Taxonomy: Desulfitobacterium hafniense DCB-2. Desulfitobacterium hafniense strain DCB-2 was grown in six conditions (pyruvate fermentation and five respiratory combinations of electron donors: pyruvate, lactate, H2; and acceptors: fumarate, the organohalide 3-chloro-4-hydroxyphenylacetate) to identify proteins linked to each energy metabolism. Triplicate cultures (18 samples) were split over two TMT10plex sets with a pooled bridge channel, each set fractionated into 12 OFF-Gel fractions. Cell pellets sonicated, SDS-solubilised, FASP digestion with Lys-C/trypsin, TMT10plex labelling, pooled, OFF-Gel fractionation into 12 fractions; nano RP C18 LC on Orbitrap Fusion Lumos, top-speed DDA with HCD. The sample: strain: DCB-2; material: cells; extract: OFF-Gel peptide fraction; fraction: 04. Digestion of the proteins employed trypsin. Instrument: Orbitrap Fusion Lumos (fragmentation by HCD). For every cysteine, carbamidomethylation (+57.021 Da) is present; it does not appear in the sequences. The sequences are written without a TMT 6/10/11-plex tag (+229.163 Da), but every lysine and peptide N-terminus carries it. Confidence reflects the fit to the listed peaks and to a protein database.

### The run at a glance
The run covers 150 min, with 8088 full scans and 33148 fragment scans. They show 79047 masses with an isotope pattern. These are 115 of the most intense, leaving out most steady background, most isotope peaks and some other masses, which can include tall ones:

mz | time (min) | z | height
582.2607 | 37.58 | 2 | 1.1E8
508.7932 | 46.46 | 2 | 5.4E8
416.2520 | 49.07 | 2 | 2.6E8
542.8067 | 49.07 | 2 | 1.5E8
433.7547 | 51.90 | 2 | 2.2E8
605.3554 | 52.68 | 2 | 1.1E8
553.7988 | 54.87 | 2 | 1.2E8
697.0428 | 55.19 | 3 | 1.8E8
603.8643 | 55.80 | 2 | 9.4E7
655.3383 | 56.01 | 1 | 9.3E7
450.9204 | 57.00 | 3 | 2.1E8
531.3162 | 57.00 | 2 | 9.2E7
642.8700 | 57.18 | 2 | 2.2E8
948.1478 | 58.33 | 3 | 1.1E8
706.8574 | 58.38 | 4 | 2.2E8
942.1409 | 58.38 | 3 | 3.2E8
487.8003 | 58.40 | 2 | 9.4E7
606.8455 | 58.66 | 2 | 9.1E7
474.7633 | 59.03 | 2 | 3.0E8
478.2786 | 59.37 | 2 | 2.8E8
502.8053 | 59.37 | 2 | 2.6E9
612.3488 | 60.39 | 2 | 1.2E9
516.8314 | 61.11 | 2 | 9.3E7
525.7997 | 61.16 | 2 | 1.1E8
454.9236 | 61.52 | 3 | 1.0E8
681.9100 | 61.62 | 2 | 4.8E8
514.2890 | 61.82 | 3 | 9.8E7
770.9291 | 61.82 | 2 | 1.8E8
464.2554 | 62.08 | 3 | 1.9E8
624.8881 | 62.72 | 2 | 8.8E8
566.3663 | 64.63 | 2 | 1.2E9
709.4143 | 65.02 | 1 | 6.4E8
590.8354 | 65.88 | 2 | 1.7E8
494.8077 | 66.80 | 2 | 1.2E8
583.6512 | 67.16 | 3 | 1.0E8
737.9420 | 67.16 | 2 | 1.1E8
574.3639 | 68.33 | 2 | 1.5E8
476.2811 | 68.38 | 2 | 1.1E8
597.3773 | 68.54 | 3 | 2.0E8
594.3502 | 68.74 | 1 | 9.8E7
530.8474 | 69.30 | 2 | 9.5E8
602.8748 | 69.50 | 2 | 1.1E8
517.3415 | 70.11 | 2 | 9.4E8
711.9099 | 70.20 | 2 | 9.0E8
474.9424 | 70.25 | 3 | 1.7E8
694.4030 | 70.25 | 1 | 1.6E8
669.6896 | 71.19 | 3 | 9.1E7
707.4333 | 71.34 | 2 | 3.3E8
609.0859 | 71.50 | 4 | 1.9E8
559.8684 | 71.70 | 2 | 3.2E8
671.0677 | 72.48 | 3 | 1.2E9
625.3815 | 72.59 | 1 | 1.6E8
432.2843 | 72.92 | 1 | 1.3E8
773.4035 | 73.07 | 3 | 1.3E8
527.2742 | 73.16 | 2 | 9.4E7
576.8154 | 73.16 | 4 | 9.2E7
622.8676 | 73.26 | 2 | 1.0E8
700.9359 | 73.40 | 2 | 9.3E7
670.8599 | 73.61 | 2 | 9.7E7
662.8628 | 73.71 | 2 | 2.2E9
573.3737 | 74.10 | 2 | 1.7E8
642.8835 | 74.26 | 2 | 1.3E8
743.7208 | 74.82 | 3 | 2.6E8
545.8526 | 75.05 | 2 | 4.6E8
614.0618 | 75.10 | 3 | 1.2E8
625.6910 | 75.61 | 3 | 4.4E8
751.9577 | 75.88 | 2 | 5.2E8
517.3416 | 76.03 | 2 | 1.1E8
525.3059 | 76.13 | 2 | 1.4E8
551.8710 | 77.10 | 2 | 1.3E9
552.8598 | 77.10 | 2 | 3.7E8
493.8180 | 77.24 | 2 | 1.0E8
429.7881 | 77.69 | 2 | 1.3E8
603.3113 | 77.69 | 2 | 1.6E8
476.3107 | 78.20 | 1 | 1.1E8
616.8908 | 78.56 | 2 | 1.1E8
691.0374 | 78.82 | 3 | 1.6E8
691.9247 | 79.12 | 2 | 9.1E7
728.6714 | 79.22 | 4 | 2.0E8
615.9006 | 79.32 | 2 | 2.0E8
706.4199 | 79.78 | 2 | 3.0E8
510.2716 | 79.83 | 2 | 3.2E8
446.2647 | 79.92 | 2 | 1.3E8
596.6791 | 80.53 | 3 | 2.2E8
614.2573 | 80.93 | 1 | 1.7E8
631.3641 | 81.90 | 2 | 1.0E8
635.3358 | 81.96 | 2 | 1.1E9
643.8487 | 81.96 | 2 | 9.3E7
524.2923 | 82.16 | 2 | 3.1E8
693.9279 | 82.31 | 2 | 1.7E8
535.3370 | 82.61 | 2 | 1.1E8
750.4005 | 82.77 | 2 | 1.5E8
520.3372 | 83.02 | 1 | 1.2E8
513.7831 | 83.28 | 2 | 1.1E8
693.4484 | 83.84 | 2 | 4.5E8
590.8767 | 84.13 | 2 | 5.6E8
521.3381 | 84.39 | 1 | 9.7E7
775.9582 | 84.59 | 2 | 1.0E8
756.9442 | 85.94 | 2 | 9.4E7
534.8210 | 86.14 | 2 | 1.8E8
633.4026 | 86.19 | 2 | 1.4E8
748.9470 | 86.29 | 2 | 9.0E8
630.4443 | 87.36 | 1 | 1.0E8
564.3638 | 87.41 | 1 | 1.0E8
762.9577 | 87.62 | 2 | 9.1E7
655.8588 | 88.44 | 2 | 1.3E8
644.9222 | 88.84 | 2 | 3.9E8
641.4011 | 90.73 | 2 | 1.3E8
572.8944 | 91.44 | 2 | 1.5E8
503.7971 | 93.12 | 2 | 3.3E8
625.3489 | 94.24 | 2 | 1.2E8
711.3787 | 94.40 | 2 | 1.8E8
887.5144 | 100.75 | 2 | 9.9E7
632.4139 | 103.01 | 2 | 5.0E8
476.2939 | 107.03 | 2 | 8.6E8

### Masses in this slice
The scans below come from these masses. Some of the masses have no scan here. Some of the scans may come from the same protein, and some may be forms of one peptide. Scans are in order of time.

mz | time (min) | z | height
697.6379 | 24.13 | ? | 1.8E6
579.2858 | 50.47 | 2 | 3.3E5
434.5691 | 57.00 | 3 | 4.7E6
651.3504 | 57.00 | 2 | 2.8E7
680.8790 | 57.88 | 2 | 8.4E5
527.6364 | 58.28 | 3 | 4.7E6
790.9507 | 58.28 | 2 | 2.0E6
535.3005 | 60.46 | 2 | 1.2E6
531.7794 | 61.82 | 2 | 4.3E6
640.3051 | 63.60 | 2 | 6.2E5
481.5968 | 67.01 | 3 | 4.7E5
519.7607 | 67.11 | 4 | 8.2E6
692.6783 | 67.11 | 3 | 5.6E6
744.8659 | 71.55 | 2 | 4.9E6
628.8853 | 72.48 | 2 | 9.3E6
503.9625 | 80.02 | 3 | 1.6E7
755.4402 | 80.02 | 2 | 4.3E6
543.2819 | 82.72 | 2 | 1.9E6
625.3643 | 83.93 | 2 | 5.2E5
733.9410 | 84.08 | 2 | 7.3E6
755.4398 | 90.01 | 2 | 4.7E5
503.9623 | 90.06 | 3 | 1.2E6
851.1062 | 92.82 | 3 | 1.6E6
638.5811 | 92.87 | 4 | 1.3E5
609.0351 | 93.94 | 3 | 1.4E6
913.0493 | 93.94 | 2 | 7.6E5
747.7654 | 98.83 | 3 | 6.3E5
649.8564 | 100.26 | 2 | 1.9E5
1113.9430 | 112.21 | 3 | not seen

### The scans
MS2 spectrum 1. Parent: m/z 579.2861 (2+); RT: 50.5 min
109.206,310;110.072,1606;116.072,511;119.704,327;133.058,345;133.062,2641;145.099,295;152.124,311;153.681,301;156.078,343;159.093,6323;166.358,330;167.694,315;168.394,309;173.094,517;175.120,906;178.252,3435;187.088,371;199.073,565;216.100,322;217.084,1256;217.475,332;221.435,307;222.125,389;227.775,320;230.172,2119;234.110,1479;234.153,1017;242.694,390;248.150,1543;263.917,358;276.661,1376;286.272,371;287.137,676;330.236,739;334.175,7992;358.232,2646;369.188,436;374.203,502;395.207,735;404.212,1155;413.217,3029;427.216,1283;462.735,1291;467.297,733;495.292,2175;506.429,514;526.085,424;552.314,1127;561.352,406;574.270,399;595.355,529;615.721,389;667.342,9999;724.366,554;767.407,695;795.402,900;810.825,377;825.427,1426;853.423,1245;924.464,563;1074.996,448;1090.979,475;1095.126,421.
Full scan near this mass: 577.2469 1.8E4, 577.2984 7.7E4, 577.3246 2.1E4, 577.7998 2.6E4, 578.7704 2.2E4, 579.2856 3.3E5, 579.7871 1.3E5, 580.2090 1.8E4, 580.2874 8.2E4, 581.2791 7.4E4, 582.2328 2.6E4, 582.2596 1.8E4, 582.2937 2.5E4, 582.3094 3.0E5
Best hit: QHGDWATN (0.99)
Peak identities: 110.072 is immonium H; 133.062 is y1; 145.099 is int(AT-CO); 159.093 is immonium W; 173.094 is int(AT); 216.100 is y2-H2O; 217.084 is y2-NH3; 230.172 is whole tag; 234.110 is y2; 287.137 is y3-H2O; 330.236 is a1; 334.175 is b4²⁺; 358.232 is b1; 427.216 is b5²⁺; 462.735 is b6²⁺; 467.297 is a2; 495.292 is b2; 552.314 is b3; 667.342 is b4; 825.427 is a5; 853.423 is b5; 924.464 is b6

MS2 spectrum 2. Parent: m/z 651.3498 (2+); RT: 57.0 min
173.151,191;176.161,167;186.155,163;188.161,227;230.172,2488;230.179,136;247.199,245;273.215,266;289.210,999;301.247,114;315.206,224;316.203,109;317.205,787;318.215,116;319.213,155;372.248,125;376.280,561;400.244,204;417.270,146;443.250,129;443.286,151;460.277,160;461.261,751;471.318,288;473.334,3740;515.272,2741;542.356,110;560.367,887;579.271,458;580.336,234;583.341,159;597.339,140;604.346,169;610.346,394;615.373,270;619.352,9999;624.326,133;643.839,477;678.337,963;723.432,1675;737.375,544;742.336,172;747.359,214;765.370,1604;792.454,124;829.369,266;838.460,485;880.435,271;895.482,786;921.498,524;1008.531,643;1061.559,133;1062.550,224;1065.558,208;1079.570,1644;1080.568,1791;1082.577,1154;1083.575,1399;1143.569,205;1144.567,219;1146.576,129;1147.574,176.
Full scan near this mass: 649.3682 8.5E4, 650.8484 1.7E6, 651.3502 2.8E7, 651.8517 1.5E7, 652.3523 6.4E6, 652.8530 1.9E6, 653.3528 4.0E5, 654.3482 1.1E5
Best hit: SM(ox)DYSPK (0.99)
Peak identities: 230.172 is whole tag; 289.210 is a1; 317.205 is b1; 376.280 is y1; 400.244 is b2-CH4SO; 473.334 is y2; 515.272 is b3-CH4SO; 542.356 is y3-H2O; 560.367 is y3; 579.271 is b3; 619.352 is p-CH4SO²⁺; 678.337 is b4-CH4SO; 723.432 is y4; 742.336 is b4; 765.370 is b5-CH4SO; 829.369 is b5; 838.460 is y5; 921.498 is y6-CH4SO

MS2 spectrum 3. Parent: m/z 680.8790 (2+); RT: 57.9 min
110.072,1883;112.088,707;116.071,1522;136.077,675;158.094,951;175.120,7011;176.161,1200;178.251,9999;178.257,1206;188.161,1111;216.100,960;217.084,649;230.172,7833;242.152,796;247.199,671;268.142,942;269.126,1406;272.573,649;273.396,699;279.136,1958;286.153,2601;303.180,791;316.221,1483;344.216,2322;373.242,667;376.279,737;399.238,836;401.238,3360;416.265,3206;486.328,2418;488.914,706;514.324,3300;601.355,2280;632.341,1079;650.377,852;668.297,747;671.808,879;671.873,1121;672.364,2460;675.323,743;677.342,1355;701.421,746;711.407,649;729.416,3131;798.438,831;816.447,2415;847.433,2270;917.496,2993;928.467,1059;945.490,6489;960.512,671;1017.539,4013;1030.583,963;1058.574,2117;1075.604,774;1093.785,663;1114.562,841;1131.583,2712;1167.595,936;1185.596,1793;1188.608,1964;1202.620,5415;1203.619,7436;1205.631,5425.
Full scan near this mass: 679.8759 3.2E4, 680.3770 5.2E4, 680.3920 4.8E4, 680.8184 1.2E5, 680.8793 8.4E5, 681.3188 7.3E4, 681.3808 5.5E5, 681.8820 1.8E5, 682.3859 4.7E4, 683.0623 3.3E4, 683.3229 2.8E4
Best hit: NGISQSELQR (0.99)
Peak identities: 112.088 is immonium R-NH3; 158.094 is y1-NH3; 175.120 is y1; 216.100 is int(SQ); 217.084 is int(SE); 230.172 is whole tag; 242.152 is int(LQ); 286.153 is y2-NH3; 303.180 is y2; 316.221 is a1; 344.216 is b1; 373.242 is a2; 399.238 is y3-NH3; 401.238 is b2; 416.265 is y3; 486.328 is a3; 514.324 is b3; 601.355 is b4; 632.341 is y5; 671.873 is p-H2O²⁺; 672.364 is p-NH3²⁺; 701.421 is a5; 711.407 is b5-H2O; 729.416 is b5; 798.438 is b6-H2O; 816.447 is b6; 847.433 is y7; 917.496 is a7; 928.467 is b7-NH3; 945.490 is b7; 960.512 is y8; 1017.539 is y9; 1030.583 is a8; 1058.574 is b8

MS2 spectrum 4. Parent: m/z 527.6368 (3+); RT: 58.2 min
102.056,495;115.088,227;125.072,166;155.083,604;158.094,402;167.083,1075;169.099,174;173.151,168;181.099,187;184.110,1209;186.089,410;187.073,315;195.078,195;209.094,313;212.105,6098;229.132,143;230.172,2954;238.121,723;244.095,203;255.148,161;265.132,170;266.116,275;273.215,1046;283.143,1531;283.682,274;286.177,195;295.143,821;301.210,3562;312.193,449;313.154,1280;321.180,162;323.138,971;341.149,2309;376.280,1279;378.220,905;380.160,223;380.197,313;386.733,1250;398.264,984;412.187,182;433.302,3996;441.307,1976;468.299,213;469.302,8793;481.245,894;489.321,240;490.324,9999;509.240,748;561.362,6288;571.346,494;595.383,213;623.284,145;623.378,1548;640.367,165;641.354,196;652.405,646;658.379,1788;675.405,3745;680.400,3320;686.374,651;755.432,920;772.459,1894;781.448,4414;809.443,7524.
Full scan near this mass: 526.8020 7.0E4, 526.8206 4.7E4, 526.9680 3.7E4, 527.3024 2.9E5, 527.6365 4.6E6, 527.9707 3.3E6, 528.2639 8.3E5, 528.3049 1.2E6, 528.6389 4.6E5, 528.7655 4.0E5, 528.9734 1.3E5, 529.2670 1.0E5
Best hit: APAPGGEPNAGGK (0.99)
Peak identities: 102.056 is immonium E; 155.083 is int(PG); 158.094 is int(NA-CO); 169.099 is int(PA); 184.110 is int(PN-CO); 186.089 is int(NA); 187.073 is int(GE); 212.105 is int(PN); 230.172 is whole tag; 244.095 is int(GGE); 273.215 is a1; 283.143 is int(PNA); 301.210 is b1; 323.138 is int(EPN-H2O); 341.149 is int(EPN); 376.280 is y1; 378.220 is y6-NH3²⁺; 380.197 is int(PAPGG); 386.733 is y6²⁺; 398.264 is b2; 412.187 is int(EPNA); 433.302 is y2; 441.307 is a3; 469.302 is b3; 490.324 is y3; 509.240 is int(PAPGGE); 561.362 is y4; 595.383 is a5; 623.378 is b5; 652.405 is a6; 658.379 is y5-NH3; 675.405 is y5; 680.400 is b6; 755.432 is y6-NH3; 772.459 is y6; 781.448 is a7; 809.443 is b7

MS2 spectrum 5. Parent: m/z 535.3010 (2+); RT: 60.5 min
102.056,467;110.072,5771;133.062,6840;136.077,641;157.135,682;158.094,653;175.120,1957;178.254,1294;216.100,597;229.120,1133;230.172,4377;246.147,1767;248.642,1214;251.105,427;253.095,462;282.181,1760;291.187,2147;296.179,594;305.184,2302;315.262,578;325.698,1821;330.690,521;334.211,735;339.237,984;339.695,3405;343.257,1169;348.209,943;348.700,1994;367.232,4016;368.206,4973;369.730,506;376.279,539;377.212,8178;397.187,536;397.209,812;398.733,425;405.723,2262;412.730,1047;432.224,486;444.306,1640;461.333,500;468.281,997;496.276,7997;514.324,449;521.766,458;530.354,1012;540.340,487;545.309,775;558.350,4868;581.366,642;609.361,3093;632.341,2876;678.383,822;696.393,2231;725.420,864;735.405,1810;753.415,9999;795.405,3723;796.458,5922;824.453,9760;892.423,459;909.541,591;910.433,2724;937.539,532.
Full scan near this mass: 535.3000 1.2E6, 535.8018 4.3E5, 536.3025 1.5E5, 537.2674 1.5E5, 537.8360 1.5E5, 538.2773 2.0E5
Best hit: HELSGALN (0.99)
Peak identities: 102.056 is immonium E; 110.072 is immonium H; 133.062 is y1; 216.100 is int(SGA); 229.120 is y2-NH3; 230.172 is whole tag; 246.147 is y2; 339.237 is a1; 339.695 is b4-H2O²⁺; 348.700 is b4²⁺; 367.232 is b1; 368.206 is b5-H2O²⁺; 377.212 is b5²⁺; 412.730 is b6²⁺; 468.281 is a2; 496.276 is b2; 581.366 is a3; 609.361 is b3; 678.383 is b4-H2O; 696.393 is b4; 725.420 is a5; 735.405 is b5-H2O; 753.415 is b5; 796.458 is a6; 824.453 is b6; 909.541 is a7; 937.539 is b7

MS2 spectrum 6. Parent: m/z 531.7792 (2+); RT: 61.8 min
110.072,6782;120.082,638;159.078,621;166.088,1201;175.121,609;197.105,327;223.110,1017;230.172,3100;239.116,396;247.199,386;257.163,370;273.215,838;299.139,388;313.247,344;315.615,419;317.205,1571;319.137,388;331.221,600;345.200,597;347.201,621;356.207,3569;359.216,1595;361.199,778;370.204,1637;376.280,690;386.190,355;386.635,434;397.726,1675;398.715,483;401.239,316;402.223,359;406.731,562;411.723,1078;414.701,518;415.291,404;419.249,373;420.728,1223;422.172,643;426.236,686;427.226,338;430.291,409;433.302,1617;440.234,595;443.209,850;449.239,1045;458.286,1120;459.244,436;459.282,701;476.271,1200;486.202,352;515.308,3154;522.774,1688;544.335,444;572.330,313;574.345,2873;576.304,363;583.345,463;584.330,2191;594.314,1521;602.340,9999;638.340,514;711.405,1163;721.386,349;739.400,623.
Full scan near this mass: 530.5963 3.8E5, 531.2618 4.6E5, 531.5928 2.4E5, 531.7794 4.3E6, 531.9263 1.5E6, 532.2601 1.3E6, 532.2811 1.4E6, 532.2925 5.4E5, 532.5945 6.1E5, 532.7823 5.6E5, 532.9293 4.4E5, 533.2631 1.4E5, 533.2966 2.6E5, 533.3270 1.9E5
Best hit: EVGSHTGF (0.99)
Peak identities: 110.072 is immonium H; 120.082 is immonium F; 159.078 is int(TG); 166.088 is y1; 223.110 is y2; 230.172 is whole tag; 239.116 is int(HT); 331.221 is a1; 359.216 is b1; 361.199 is b5-H2O²⁺; 370.204 is b5²⁺; 411.723 is b6-H2O²⁺; 420.728 is b6²⁺; 430.291 is a2; 440.234 is b7-H2O²⁺; 443.209 is y4-H2O; 449.239 is b7²⁺; 458.286 is b2; 515.308 is b3; 522.774 is p-H2O²⁺; 574.345 is a4; 584.330 is b4-H2O; 602.340 is b4; 711.405 is a5; 721.386 is b5-H2O; 739.400 is b5

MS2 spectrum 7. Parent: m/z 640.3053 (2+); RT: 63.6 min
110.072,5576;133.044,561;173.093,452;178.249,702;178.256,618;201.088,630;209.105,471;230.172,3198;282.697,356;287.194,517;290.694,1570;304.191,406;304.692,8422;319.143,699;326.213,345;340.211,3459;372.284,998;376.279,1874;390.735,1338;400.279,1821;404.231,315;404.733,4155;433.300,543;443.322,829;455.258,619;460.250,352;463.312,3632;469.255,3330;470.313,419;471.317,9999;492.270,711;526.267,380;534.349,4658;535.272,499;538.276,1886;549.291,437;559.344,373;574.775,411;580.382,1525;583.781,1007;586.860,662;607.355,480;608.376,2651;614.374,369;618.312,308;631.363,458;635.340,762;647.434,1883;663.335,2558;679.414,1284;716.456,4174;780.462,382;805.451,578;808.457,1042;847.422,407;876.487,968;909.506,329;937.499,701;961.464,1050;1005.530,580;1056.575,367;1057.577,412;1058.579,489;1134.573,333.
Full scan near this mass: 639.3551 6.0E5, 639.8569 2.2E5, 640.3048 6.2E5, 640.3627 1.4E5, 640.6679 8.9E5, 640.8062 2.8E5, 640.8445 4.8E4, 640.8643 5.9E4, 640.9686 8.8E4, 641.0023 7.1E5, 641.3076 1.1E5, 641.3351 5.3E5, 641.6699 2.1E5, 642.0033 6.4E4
Best hit: FDGNPSNHY (0.50)
Peak identities: 110.072 is immonium H; 230.172 is whole tag; 319.143 is y2; 492.270 is b2; 549.291 is b3; 635.340 is a4; 663.335 is b4; 847.422 is b6; 961.464 is b7

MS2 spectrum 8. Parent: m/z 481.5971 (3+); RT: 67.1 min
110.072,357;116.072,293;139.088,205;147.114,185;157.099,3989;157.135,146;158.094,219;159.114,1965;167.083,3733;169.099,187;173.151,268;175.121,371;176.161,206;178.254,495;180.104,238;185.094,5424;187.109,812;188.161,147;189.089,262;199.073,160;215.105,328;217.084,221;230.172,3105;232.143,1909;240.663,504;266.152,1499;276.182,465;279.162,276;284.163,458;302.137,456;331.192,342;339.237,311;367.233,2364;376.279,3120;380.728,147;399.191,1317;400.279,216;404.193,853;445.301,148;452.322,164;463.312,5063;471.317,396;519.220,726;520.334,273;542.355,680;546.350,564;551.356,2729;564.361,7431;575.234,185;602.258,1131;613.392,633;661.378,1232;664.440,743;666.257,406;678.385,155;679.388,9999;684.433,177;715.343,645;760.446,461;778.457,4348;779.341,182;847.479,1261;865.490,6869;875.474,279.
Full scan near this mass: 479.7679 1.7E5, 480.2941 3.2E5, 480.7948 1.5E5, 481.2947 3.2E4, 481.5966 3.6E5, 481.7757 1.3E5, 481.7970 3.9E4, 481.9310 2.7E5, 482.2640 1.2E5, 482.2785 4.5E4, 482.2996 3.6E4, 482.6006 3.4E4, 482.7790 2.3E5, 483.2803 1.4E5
Best hit: HIAIIM(ox)DGN(deam)GR (0.85)
Peak identities: 110.072 is immonium H; 158.094 is y1-NH3; 175.121 is y1; 230.172 is whole tag; 232.143 is y2; 240.663 is b2²⁺; 276.182 is b3²⁺; 339.237 is a1; 367.233 is b1; 404.193 is y4; 452.322 is a2; 519.220 is y5; 551.356 is b3; 602.258 is y6-CH4SO; 664.440 is b4; 666.257 is y6; 715.343 is y7-CH4SO; 779.341 is y7

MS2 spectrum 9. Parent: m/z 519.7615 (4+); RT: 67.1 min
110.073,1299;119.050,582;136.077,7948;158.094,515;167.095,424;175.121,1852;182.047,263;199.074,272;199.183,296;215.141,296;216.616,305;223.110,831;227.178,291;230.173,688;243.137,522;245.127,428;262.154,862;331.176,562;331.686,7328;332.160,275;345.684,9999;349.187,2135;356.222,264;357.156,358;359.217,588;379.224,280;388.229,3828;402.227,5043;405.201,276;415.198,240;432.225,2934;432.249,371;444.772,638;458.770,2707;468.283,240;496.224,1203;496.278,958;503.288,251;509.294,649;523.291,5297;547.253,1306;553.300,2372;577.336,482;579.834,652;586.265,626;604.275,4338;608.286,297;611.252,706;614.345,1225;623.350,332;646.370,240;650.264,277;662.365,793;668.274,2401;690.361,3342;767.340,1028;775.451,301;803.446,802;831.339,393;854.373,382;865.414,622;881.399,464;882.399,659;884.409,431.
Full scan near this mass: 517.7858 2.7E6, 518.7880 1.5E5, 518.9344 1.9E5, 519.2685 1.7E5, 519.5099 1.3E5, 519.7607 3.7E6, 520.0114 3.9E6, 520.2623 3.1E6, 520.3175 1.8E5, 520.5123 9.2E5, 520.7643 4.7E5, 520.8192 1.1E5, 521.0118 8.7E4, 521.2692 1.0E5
Best hit: EHGHILELSYGDM(ox)SSR (0.99)
Peak identities: 110.073 is immonium H; 136.077 is immonium Y; 158.094 is y1-NH3; 175.121 is y1; 199.183 is int(IL-CO); 215.141 is int(LE-CO); 227.178 is int(IL); 230.173 is whole tag; 243.137 is int(LE); 245.127 is y2-NH3; 262.154 is y2; 331.176 is y3-H2O; 332.160 is y3-NH3; 345.684 is b4²⁺; 349.187 is y3; 356.222 is int(ILE); 359.217 is b1; 402.227 is b5²⁺; 432.225 is y4-CH4SO; 458.770 is b6²⁺; 468.283 is a2; 496.224 is y4; 496.278 is b2; 523.291 is b7²⁺; 547.253 is y5-CH4SO; 553.300 is b3; 579.834 is b8²⁺; 604.275 is y6-CH4SO; 611.252 is y5; 614.345 is b9-H2O²⁺; 623.350 is b9²⁺; 650.264 is y6-H2O; 662.365 is a4; 668.274 is y6; 690.361 is b4; 767.340 is y7-CH4SO; 775.451 is a5; 803.446 is b5; 831.339 is y7; 854.373 is y8-CH4SO

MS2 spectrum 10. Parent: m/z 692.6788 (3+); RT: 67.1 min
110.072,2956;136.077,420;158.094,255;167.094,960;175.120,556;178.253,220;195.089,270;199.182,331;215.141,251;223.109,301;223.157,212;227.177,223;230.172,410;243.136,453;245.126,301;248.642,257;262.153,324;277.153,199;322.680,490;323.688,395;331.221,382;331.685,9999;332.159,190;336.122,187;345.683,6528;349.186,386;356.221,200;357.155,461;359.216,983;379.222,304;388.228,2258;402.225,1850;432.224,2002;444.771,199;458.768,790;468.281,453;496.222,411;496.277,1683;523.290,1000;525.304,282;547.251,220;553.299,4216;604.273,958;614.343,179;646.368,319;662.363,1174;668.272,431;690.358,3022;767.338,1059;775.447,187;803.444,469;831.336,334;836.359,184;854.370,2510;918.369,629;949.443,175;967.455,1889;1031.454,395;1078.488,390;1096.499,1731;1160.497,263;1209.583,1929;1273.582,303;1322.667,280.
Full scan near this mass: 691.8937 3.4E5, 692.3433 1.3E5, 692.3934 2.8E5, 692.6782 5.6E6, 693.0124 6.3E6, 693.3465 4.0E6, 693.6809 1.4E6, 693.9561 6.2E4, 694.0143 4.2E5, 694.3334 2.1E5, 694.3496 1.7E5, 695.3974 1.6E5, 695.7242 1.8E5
Same neutral mass as scan 9, in a different charge state and at about the same time. The peaks in common include that scan's b6²⁺, b7²⁺, y1, y2, y3, y4, y6 and y7.
Best hit: EHGHILELSYGDM(ox)SSR (0.99)
Peak identities: 110.072 is immonium H; 136.077 is immonium Y; 158.094 is y1-NH3; 167.094 is int(HG-CO); 175.120 is y1; 195.089 is int(HG); 199.182 is int(IL-CO); 215.141 is int(LE-CO); 227.177 is int(IL); 230.172 is whole tag; 243.136 is int(LE); 245.126 is y2-NH3; 248.642 is b2²⁺; 262.153 is y2; 277.153 is b3²⁺; 331.221 is a1; 332.159 is y3-NH3; 336.122 is int(YGD); 345.683 is b4²⁺; 349.186 is y3; 356.221 is int(ILE); 359.216 is b1; 402.225 is b5²⁺; 432.224 is y4-CH4SO; 458.768 is b6²⁺; 468.281 is a2; 496.222 is y4; 496.277 is b2; 523.290 is b7²⁺; 525.304 is a3; 547.251 is y5-CH4SO; 553.299 is b3; 604.273 is y6-CH4SO; 614.343 is b9-H2O²⁺; 662.363 is a4; 668.272 is y6; 690.358 is b4; 767.338 is y7-CH4SO; 775.447 is a5; 803.444 is b5; 831.336 is y7; 854.370 is y8-CH4SO; 918.369 is y8; 967.455 is y9-CH4SO; 1031.454 is y9; 1096.499 is y10-CH4SO; 1160.497 is y10; 1209.583 is y11-CH4SO; 1273.582 is y11; 1322.667 is y12-CH4SO

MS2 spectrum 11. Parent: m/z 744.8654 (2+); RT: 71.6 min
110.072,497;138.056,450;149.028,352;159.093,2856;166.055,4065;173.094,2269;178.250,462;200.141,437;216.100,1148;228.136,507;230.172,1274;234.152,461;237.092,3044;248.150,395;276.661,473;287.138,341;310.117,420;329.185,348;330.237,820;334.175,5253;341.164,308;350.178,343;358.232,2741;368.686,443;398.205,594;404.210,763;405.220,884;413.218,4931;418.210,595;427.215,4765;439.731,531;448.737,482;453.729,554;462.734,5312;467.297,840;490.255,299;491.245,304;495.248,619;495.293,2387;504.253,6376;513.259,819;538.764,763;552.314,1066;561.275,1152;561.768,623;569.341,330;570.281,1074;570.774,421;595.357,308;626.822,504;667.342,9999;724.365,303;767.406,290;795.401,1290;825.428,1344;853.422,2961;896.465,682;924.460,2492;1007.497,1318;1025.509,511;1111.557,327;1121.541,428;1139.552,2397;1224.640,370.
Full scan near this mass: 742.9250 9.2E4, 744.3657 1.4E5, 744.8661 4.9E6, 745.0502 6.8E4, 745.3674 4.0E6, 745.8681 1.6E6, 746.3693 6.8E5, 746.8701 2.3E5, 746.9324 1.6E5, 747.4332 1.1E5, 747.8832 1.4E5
Compared with scan 1, this peptide measures about 331.16 Da heavier. The peaks in common include that scan's b1, b2, b3, b4, b5, b5²⁺, b6 and b6²⁺.
Best hit: QHGDWATNLAM(ox) (0.99)
Peak identities: 110.072 is immonium H; 159.093 is immonium W; 166.055 is y1; 173.094 is y2-CH4SO; 200.141 is int(NL-CO); 216.100 is int(TN); 228.136 is int(NL); 230.172 is whole tag; 237.092 is y2; 287.138 is int(ATN); 310.117 is int(HGD); 329.185 is int(TNL); 330.237 is a1; 350.178 is y3; 358.232 is b1; 418.210 is b5-H2O²⁺; 427.215 is b5²⁺; 453.729 is b6-H2O²⁺; 462.734 is b6²⁺; 467.297 is a2; 495.293 is b2; 504.253 is b7-H2O²⁺; 513.259 is b7²⁺; 552.314 is b3; 561.275 is b8-H2O²⁺; 561.768 is b8-NH3²⁺; 570.281 is b8²⁺; 626.822 is b9²⁺; 667.342 is b4; 825.428 is a5; 853.422 is b5; 896.465 is a6; 924.460 is b6; 1007.497 is b7-H2O; 1025.509 is b7; 1111.557 is a8; 1121.541 is b8-H2O; 1139.552 is b8

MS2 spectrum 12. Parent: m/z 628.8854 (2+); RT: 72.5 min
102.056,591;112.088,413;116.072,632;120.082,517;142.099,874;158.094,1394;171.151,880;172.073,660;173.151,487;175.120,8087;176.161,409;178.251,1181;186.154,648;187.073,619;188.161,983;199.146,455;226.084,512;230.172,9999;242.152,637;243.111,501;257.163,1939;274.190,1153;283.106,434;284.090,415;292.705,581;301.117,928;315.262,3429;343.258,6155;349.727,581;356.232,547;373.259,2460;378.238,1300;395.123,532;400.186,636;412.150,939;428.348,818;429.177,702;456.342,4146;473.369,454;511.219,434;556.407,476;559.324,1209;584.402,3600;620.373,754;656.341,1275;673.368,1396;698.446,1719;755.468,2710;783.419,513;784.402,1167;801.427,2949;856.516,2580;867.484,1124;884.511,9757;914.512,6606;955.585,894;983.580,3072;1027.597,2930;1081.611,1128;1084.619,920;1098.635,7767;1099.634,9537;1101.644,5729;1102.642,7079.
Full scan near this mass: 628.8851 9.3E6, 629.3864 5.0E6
Best hit: LIQNGEVVR (0.99)
Peak identities: 102.056 is immonium E; 112.088 is immonium R-NH3; 158.094 is y1-NH3; 171.151 is int(VV-CO); 172.073 is int(NG); 175.120 is y1; 187.073 is int(GE); 199.146 is int(VV); 230.172 is whole tag; 242.152 is int(IQ); 243.111 is int(QN); 257.163 is y2-NH3; 274.190 is y2; 283.106 is int(NGE-H2O); 301.117 is int(NGE); 315.262 is a1; 343.258 is b1; 356.232 is y3-NH3; 373.259 is y3; 400.186 is int(NGEV); 428.348 is a2; 429.177 is int(QNGE); 456.342 is b2; 556.407 is a3; 559.324 is y5; 584.402 is b3; 620.373 is p-NH3²⁺; 656.341 is y6-NH3; 673.368 is y6; 698.446 is b4; 755.468 is b5; 783.419 is y7-H2O; 784.402 is y7-NH3; 801.427 is y7; 856.516 is a6; 867.484 is b6-NH3; 884.511 is b6; 914.512 is y8; 955.585 is a7; 983.580 is b7

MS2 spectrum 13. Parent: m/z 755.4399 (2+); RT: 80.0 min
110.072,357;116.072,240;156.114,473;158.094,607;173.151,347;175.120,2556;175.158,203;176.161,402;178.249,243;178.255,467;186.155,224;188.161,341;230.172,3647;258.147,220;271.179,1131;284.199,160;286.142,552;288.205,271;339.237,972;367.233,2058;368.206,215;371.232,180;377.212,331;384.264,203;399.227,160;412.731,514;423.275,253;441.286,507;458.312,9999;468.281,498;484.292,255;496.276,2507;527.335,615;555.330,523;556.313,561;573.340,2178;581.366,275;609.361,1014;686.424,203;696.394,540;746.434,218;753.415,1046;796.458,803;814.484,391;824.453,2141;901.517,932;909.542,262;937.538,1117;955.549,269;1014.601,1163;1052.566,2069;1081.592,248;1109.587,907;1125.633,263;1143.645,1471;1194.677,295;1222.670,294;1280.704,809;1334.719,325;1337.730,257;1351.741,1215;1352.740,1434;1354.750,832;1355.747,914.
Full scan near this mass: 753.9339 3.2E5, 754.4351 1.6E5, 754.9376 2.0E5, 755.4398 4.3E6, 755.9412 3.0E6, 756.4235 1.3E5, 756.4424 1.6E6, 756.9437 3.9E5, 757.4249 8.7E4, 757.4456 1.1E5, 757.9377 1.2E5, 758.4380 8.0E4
Against scan 5, the neutral mass is about 440.28 Da heavier. Recurring here: that scan's b1, b2, b3, b4, b5, b6, b6²⁺ and b7. Shifted by that mass: scan 5's y1 to 573.340 (y5 here), y2 to 686.424 (y6 here).
Best hit: HELSGALN(deam)GLLR (0.99)
Peak identities: 110.072 is immonium H; 158.094 is y1-NH3; 175.120 is y1; 230.172 is whole tag; 258.147 is int(LSG); 271.179 is y2-NH3; 284.199 is int(GLL); 286.142 is int(LN(deam)G); 288.205 is y2; 339.237 is a1; 367.233 is b1; 384.264 is y3-NH3; 399.227 is int(LN(deam)GL); 412.731 is b6²⁺; 441.286 is y4-NH3; 458.312 is y4; 468.281 is a2; 496.276 is b2; 556.313 is y5-NH3; 573.340 is y5; 581.366 is a3; 609.361 is b3; 686.424 is y6; 696.394 is b4; 746.434 is p-H2O²⁺; 753.415 is b5; 796.458 is a6; 814.484 is y8; 824.453 is b6; 901.517 is y9; 909.542 is a7; 937.538 is b7; 1014.601 is y10; 1052.566 is b8; 1081.592 is a9; 1109.587 is b9; 1125.633 is y11-H2O; 1143.645 is y11; 1194.677 is a10; 1222.670 is b10

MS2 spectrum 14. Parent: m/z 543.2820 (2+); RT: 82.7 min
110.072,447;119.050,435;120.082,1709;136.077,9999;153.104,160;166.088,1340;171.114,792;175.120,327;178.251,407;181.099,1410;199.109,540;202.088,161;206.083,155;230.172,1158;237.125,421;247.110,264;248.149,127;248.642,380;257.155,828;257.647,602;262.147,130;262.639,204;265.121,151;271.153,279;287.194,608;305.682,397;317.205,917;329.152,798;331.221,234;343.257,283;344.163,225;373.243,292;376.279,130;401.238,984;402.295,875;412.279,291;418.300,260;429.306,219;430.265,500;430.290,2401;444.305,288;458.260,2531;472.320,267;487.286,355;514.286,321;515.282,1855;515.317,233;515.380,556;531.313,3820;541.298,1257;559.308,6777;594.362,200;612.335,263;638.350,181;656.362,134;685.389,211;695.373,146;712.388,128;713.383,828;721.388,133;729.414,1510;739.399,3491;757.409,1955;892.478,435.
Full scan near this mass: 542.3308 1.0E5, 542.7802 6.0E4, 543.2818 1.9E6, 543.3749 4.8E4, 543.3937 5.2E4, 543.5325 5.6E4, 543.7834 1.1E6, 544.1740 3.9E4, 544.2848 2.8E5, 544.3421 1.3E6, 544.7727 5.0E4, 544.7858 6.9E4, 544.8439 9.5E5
Best hit: GNGTPTYF (0.99)
Peak identities: 120.082 is immonium F; 136.077 is immonium Y; 166.088 is y1; 171.114 is int(TP-CO); 181.099 is int(TP-H2O); 199.109 is int(TP); 230.172 is whole tag; 237.125 is int(TY-CO); 247.110 is int(TY-H2O); 265.121 is int(TY); 287.194 is b1; 329.152 is y2; 373.243 is a2; 401.238 is b2; 430.265 is a3; 458.260 is b3; 531.313 is a4; 541.298 is b4-H2O; 559.308 is b4; 638.350 is b5-H2O; 656.362 is b5; 729.414 is a6; 739.399 is b6-H2O; 757.409 is b6

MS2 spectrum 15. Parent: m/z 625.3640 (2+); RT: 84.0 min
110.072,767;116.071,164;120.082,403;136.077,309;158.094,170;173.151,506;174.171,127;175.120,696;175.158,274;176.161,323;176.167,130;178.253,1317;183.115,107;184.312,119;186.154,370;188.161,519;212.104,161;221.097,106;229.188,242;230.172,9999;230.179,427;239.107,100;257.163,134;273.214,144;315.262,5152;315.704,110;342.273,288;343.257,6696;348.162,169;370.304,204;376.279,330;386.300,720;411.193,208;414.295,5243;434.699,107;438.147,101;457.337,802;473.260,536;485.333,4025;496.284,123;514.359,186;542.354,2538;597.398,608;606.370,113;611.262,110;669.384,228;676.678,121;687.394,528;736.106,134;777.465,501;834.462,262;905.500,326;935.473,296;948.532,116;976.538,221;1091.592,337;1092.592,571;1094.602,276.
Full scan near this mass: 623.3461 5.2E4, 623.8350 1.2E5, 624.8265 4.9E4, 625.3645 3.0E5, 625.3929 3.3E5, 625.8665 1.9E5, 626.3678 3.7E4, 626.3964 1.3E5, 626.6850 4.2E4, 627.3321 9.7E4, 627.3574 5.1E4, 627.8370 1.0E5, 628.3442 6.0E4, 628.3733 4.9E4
Best hit: AGDLTFAAVR (0.90)
Peak identities: 120.082 is immonium F; 158.094 is y1-NH3; 175.120 is y1; 230.172 is whole tag; 257.163 is y2-NH3; 273.214 is a1; 473.260 is b3; 669.384 is b5-H2O; 687.394 is b5; 777.465 is y7; 834.462 is b6; 905.500 is b7; 976.538 is b8

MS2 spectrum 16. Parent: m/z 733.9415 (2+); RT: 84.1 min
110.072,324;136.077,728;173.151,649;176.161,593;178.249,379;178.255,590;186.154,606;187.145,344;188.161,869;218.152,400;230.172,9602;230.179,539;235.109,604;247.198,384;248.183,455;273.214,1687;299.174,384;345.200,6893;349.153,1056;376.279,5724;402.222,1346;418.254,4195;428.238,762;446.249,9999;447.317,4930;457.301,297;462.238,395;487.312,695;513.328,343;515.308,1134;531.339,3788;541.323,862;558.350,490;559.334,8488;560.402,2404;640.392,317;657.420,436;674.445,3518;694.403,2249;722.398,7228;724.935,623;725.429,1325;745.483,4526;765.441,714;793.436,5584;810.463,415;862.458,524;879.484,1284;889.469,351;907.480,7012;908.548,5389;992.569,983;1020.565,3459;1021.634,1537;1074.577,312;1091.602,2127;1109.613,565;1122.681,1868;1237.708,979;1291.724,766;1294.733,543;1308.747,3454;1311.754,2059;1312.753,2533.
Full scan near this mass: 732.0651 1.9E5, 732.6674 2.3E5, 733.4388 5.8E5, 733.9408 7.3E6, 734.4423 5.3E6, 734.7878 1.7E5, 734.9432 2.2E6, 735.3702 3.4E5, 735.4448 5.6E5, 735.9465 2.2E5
Best hit: DTIYANLAK (0.99)
Peak identities: 136.077 is immonium Y; 230.172 is whole tag; 235.109 is int(YA); 299.174 is int(ANL); 345.200 is b1; 349.153 is int(YAN); 376.279 is y1; 418.254 is a2; 428.238 is b2-H2O; 446.249 is b2; 447.317 is y2; 462.238 is int(IYAN); 531.339 is a3; 541.323 is b3-H2O; 559.334 is b3; 560.402 is y3; 657.420 is y4-NH3; 674.445 is y4; 694.403 is a4; 722.398 is b4; 724.935 is p-H2O²⁺; 725.429 is p-NH3²⁺; 745.483 is y5; 765.441 is a5; 793.436 is b5; 879.484 is a6; 889.469 is b6-H2O; 907.480 is b6; 908.548 is y6; 992.569 is a7; 1020.565 is b7; 1021.634 is y7; 1074.577 is b8-NH3; 1091.602 is b8; 1122.681 is y8

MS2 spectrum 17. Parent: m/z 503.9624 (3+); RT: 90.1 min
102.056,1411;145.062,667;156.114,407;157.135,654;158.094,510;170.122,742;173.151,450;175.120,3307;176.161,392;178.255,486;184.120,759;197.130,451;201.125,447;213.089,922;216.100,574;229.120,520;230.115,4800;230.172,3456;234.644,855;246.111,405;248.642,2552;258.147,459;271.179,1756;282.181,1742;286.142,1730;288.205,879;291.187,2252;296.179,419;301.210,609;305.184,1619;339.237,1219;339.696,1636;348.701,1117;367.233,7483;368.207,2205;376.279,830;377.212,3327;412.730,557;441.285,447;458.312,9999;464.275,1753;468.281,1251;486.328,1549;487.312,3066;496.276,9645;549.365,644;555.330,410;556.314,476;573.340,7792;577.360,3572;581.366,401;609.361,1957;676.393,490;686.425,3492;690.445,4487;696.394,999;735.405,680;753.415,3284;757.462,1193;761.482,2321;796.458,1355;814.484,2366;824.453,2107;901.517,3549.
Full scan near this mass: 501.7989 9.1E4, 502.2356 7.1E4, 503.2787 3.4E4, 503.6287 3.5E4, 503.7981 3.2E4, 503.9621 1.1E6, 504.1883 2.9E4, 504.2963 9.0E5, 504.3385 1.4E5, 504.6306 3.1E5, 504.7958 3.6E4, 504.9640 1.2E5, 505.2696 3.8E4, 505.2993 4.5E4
Same neutral mass as scan 13, in a different charge state, but 10 min later. The peaks in common include that scan's b6²⁺, y1, y2, y4, y5, y6, y8 and y9.
Best hit: HELSGALN(deam)GLLR (0.99)
Peak identities: 102.056 is immonium E; 145.062 is int(SG); 158.094 is y1-NH3; 175.120 is y1; 184.120 is b1²⁺; 201.125 is int(LS); 216.100 is int(SGA); 229.120 is int(LN(deam)); 230.172 is whole tag; 248.642 is b2²⁺; 258.147 is int(LSG); 271.179 is y2-NH3; 286.142 is int(LN(deam)G); 288.205 is y2; 296.179 is b3-H2O²⁺; 305.184 is b3²⁺; 339.237 is a1; 339.696 is b4-H2O²⁺; 348.701 is b4²⁺; 367.233 is b1; 368.207 is b5-H2O²⁺; 377.212 is b5²⁺; 412.730 is b6²⁺; 441.285 is y4-NH3; 458.312 is y4; 468.281 is a2; 496.276 is b2; 556.314 is y5-NH3; 573.340 is y5; 581.366 is a3; 609.361 is b3; 686.425 is y6; 696.394 is b4; 735.405 is b5-H2O; 753.415 is b5; 757.462 is y7; 796.458 is a6; 814.484 is y8; 824.453 is b6; 901.517 is y9

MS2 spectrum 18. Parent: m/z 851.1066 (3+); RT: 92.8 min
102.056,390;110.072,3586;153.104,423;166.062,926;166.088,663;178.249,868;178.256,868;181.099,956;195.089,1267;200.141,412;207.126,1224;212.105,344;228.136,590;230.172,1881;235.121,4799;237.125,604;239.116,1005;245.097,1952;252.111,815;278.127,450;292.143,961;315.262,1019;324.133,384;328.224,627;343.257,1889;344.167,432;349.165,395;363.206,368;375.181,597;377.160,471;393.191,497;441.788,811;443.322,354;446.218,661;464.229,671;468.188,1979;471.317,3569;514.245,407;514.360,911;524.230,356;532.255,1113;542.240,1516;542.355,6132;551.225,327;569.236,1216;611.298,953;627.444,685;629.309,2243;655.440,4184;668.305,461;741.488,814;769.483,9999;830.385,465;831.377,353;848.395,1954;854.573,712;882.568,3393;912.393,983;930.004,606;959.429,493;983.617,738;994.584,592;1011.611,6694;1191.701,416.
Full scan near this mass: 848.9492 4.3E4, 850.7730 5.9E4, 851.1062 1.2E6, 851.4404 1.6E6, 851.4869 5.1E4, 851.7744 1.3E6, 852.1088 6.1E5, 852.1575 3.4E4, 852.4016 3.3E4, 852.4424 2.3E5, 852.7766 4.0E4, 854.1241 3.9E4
Best hit: IQALNLEPM(ox)VTHNTDPHGTAF (0.90)
Peak identities: 102.056 is immonium E; 110.072 is immonium H; 166.088 is y1; 195.089 is int(HG); 200.141 is int(LN-CO); 207.126 is int(PH-CO); 228.136 is int(LN); 230.172 is whole tag; 235.121 is int(PH); 237.125 is y2; 239.116 is int(TH); 245.097 is int(PM(ox)); 252.111 is int(HN); 292.143 is int(PHG); 315.262 is a1; 343.257 is b1; 344.167 is int(PM(ox)V); 393.191 is int(PHGT); 443.322 is a2; 464.229 is int(PHGTA); 468.188 is int(HNTD); 471.317 is b2; 514.245 is y5-H2O; 514.360 is a3; 532.255 is y5; 542.355 is b3; 611.298 is y6-H2O; 627.444 is a4; 629.309 is y6; 655.440 is b4; 741.488 is a5; 769.483 is b5; 854.573 is a6; 882.568 is b6; 959.429 is y9; 983.617 is a7; 994.584 is b7-NH3; 1011.611 is b7; 1191.701 is b9-CH4SO

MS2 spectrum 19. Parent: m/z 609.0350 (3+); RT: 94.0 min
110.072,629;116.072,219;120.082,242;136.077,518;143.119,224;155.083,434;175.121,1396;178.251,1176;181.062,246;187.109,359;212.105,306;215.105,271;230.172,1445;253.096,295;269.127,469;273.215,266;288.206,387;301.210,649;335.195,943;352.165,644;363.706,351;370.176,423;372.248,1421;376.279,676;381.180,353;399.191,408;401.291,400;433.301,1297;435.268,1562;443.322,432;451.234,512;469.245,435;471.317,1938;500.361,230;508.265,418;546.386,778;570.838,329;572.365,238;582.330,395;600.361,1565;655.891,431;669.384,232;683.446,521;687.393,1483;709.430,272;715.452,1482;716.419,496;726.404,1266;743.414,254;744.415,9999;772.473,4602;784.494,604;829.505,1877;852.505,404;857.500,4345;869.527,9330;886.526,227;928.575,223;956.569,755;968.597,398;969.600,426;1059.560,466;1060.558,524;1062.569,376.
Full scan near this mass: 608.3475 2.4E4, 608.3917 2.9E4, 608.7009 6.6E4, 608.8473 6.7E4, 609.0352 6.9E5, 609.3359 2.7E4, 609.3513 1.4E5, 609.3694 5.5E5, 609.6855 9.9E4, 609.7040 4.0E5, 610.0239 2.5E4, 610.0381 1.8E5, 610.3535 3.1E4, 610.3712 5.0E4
Best hit: AAVESGIVPGGGTVLIR (0.99)
Peak identities: 155.083 is int(PG); 175.121 is y1; 212.105 is int(PGG); 230.172 is whole tag; 269.127 is int(PGGG); 273.215 is a1; 288.206 is y2; 301.210 is b1; 370.176 is int(PGGGT); 372.248 is b2; 401.291 is y3; 435.268 is y9²⁺; 443.322 is a3; 469.245 is int(PGGGTV); 471.317 is b3; 500.361 is y4; 572.365 is a4; 600.361 is b4; 669.384 is b5-H2O; 687.393 is b5; 715.452 is y7; 716.419 is a6; 726.404 is b6-H2O; 744.415 is b6; 772.473 is y8; 829.505 is a7; 852.505 is y9-NH3; 857.500 is b7; 869.527 is y9; 928.575 is a8; 956.569 is b8; 968.597 is y10; 969.600 is y10 iso1

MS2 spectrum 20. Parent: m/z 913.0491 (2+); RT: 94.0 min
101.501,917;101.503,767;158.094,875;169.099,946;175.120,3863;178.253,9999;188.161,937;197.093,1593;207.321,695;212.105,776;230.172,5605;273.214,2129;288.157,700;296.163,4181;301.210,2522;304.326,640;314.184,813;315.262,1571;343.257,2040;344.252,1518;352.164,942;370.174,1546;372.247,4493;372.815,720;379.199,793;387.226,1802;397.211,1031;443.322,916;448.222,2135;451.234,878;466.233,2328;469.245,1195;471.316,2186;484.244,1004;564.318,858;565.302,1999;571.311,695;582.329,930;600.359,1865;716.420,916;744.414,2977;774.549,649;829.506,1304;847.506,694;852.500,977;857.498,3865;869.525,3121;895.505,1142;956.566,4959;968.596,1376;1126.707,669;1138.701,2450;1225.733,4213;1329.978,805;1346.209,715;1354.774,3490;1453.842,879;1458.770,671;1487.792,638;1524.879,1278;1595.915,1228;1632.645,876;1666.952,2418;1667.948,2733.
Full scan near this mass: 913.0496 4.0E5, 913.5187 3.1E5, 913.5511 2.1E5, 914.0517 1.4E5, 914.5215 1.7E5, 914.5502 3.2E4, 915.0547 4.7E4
Same neutral mass as scan 19, in a different charge state and at about the same time. The peaks in common include that scan's b3, b4, b6, b7, b8, y1, y9 and y10.
Best hit: AAVESGIVPGGGTVLIR (0.99)
Peak identities: 158.094 is y1-NH3; 175.120 is y1; 212.105 is int(PGG); 230.172 is whole tag; 273.214 is a1; 301.210 is b1; 344.252 is a2; 370.174 is int(PGGGT); 372.247 is b2; 443.322 is a3; 469.245 is int(PGGGTV); 471.316 is b3; 600.359 is b4; 716.420 is a6; 744.414 is b6; 829.506 is a7; 852.500 is y9-NH3; 857.498 is b7; 869.525 is y9; 956.566 is b8; 968.596 is y10; 1138.701 is y12; 1225.733 is y13; 1354.774 is y14; 1453.842 is y15; 1524.879 is y16

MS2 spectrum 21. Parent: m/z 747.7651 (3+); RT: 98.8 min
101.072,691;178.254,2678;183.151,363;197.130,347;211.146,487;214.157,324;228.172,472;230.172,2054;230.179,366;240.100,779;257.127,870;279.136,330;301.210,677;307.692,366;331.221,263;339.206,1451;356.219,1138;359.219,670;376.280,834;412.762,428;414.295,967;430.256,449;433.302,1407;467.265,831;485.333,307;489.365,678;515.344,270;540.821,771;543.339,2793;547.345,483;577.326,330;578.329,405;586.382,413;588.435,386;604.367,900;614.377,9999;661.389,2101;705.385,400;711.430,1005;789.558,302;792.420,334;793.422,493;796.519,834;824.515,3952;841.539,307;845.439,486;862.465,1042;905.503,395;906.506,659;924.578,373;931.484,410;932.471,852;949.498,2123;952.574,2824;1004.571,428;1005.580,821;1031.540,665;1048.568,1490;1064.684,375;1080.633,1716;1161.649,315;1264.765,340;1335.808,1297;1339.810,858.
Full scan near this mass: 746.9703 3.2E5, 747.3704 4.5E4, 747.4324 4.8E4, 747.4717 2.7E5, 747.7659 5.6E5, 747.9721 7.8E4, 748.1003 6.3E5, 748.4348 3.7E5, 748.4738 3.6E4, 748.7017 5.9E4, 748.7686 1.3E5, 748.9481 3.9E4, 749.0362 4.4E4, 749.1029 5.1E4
Best hit: ALEAPLQQIVSNSGGNGK (0.99)
Peak identities: 101.072 is immonium Q; 183.151 is int(PL-CO); 211.146 is int(PL); 230.172 is whole tag; 257.127 is int(QQ); 301.210 is b1; 339.206 is int(PLQ); 376.280 is y1; 414.295 is b2; 433.302 is y2; 467.265 is int(PLQQ); 515.344 is a3; 543.339 is b3; 547.345 is y3; 586.382 is a4; 604.367 is y4; 614.377 is b4; 661.389 is y5; 711.430 is b5; 796.519 is a6; 824.515 is b6; 845.439 is y7-NH3; 862.465 is y7; 905.503 is y16-H2O²⁺; 924.578 is a7; 931.484 is y8-H2O; 932.471 is y8-NH3; 949.498 is y8; 952.574 is b7; 1031.540 is y9-NH3; 1048.568 is y9; 1080.633 is b8; 1161.649 is y10

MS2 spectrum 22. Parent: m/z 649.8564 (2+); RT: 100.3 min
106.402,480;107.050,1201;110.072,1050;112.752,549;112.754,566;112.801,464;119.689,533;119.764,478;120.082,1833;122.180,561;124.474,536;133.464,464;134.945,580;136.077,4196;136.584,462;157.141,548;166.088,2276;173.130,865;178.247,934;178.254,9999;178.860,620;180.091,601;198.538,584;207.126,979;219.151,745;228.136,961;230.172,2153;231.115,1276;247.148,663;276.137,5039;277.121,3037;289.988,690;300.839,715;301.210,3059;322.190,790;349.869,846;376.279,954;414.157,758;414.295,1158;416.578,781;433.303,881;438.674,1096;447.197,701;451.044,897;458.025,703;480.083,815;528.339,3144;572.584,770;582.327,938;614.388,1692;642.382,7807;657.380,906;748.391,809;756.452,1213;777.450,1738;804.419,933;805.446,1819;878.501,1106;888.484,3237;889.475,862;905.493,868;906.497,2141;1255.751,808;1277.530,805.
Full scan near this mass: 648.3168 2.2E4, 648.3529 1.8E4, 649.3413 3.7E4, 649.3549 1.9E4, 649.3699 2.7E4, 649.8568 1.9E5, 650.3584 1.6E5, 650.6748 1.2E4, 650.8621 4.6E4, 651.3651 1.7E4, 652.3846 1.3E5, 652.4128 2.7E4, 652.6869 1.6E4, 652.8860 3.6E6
Best hit: ALNNYTVQF (0.99)
Peak identities: 120.082 is immonium F; 136.077 is immonium Y; 166.088 is y1; 230.172 is whole tag; 276.137 is y2-H2O; 277.121 is y2-NH3; 301.210 is b1; 414.295 is b2; 528.339 is b3; 614.388 is a4; 642.382 is b4; 777.450 is a5; 805.446 is b5; 878.501 is a6; 888.484 is b6-H2O; 889.475 is b6-NH3; 906.497 is b6

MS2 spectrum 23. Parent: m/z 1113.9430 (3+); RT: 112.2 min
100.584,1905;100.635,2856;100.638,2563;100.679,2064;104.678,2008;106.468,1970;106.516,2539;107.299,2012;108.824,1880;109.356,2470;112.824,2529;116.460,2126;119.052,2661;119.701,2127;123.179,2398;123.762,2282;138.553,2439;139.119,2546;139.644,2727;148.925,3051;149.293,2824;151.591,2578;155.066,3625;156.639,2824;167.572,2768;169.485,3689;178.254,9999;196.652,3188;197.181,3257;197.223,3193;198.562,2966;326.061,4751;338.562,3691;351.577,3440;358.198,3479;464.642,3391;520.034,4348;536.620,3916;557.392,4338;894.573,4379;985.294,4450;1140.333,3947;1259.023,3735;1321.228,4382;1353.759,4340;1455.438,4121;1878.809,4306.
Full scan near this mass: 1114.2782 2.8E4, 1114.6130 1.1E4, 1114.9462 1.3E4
Best hit: none found

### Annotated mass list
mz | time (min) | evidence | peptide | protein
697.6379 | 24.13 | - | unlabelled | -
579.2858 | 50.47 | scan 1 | QHGDWATN | argS
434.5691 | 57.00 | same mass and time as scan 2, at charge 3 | SM(ox)DYSPK | Extracellular ligand-binding receptor (B8G0I4)
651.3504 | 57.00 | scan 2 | SM(ox)DYSPK | Extracellular ligand-binding receptor (B8G0I4)
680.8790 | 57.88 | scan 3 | NGISQSELQR | Peptidase M16 domain protein (B8FQZ7)
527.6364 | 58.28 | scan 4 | APAPGGEPNAGGK | Extracellular ligand-binding receptor (B8G0I4)
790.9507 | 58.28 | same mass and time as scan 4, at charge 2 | APAPGGEPNAGGK | Extracellular ligand-binding receptor (B8G0I4)
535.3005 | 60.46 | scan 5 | HELSGALN | thrS
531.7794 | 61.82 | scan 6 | EVGSHTGF | Ferric uptake regulator, Fur family (B8FT71)
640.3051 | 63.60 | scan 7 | FDGNPSNHY (only a guess) | Ferric uptake regulator, Fur family (B8FT71), if the peptide is right
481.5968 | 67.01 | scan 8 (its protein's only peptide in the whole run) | HIAIIM(ox)DGN(deam)GR | Isoprenyl transferase (B8FRG1) (rests on one peptide)
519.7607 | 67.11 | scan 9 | EHGHILELSYGDM(ox)SSR | Ferric uptake regulator, Fur family (B8FT71)
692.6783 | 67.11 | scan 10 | EHGHILELSYGDM(ox)SSR | Ferric uptake regulator, Fur family (B8FT71)
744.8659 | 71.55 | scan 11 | QHGDWATNLAM(ox) | argS
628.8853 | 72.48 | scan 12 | LIQNGEVVR | argS
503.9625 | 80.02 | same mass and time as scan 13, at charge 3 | HELSGALN(deam)GLLR | thrS
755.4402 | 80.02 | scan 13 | HELSGALN(deam)GLLR | thrS
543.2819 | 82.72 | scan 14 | GNGTPTYF | argS
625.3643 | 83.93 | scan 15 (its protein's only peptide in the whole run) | AGDLTFAAVR | threonine ammonia-lyase (B8FZR5) (rests on one peptide)
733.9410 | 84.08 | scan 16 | DTIYANLAK | argS
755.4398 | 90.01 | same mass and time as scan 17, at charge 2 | HELSGALN(deam)GLLR | thrS
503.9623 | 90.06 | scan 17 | HELSGALN(deam)GLLR | thrS
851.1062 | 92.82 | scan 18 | IQALNLEPM(ox)VTHNTDPHGTAF | ribBA
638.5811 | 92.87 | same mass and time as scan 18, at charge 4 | IQALNLEPM(ox)VTHNTDPHGTAF | ribBA
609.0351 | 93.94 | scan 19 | AAVESGIVPGGGTVLIR | 60 kDa chaperonin (B8FW13)
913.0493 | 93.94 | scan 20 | AAVESGIVPGGGTVLIR | 60 kDa chaperonin (B8FW13)
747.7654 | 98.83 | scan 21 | ALEAPLQQIVSNSGGNGK | 60 kDa chaperonin (B8FW13)
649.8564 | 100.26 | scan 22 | ALNNYTVQF | Extracellular solute-binding protein family 5 (B8G0X9)
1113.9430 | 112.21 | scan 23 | unlabelled | -

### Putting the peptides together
- Scans 1, 11, 12, 14 and 16: 5 peptides of Arginine--tRNA ligase (argS, B8FZ89). These scans cover residues 9-17, 45-55, 313-320 and 377-385 of its 561 residues.
- Scans 2 and 4: 2 peptides of Extracellular ligand-binding receptor (Dhaf_4926, B8G0I4). These scans cover residues 27-39 and 257-263 of its 396 residues.
- Scans 5, 13 and 17: 2 peptides of Threonine--tRNA ligase (thrS, B8FZH0). These scans cover residues 364-375 of its 639 residues.
- Scans 6, 9 and 10: 2 peptides of Ferric uptake regulator, Fur family (Dhaf_4078, B8FT71). These scans cover residues 65-80 and 112-119 of its 144 residues. Scan 7 may belong here too.
- Scans 19, 20 and 21: 2 peptides of 60 kDa chaperonin (Dhaf_0735, B8FW13). These scans cover residues 395-411 and 436-453 of its 515 residues.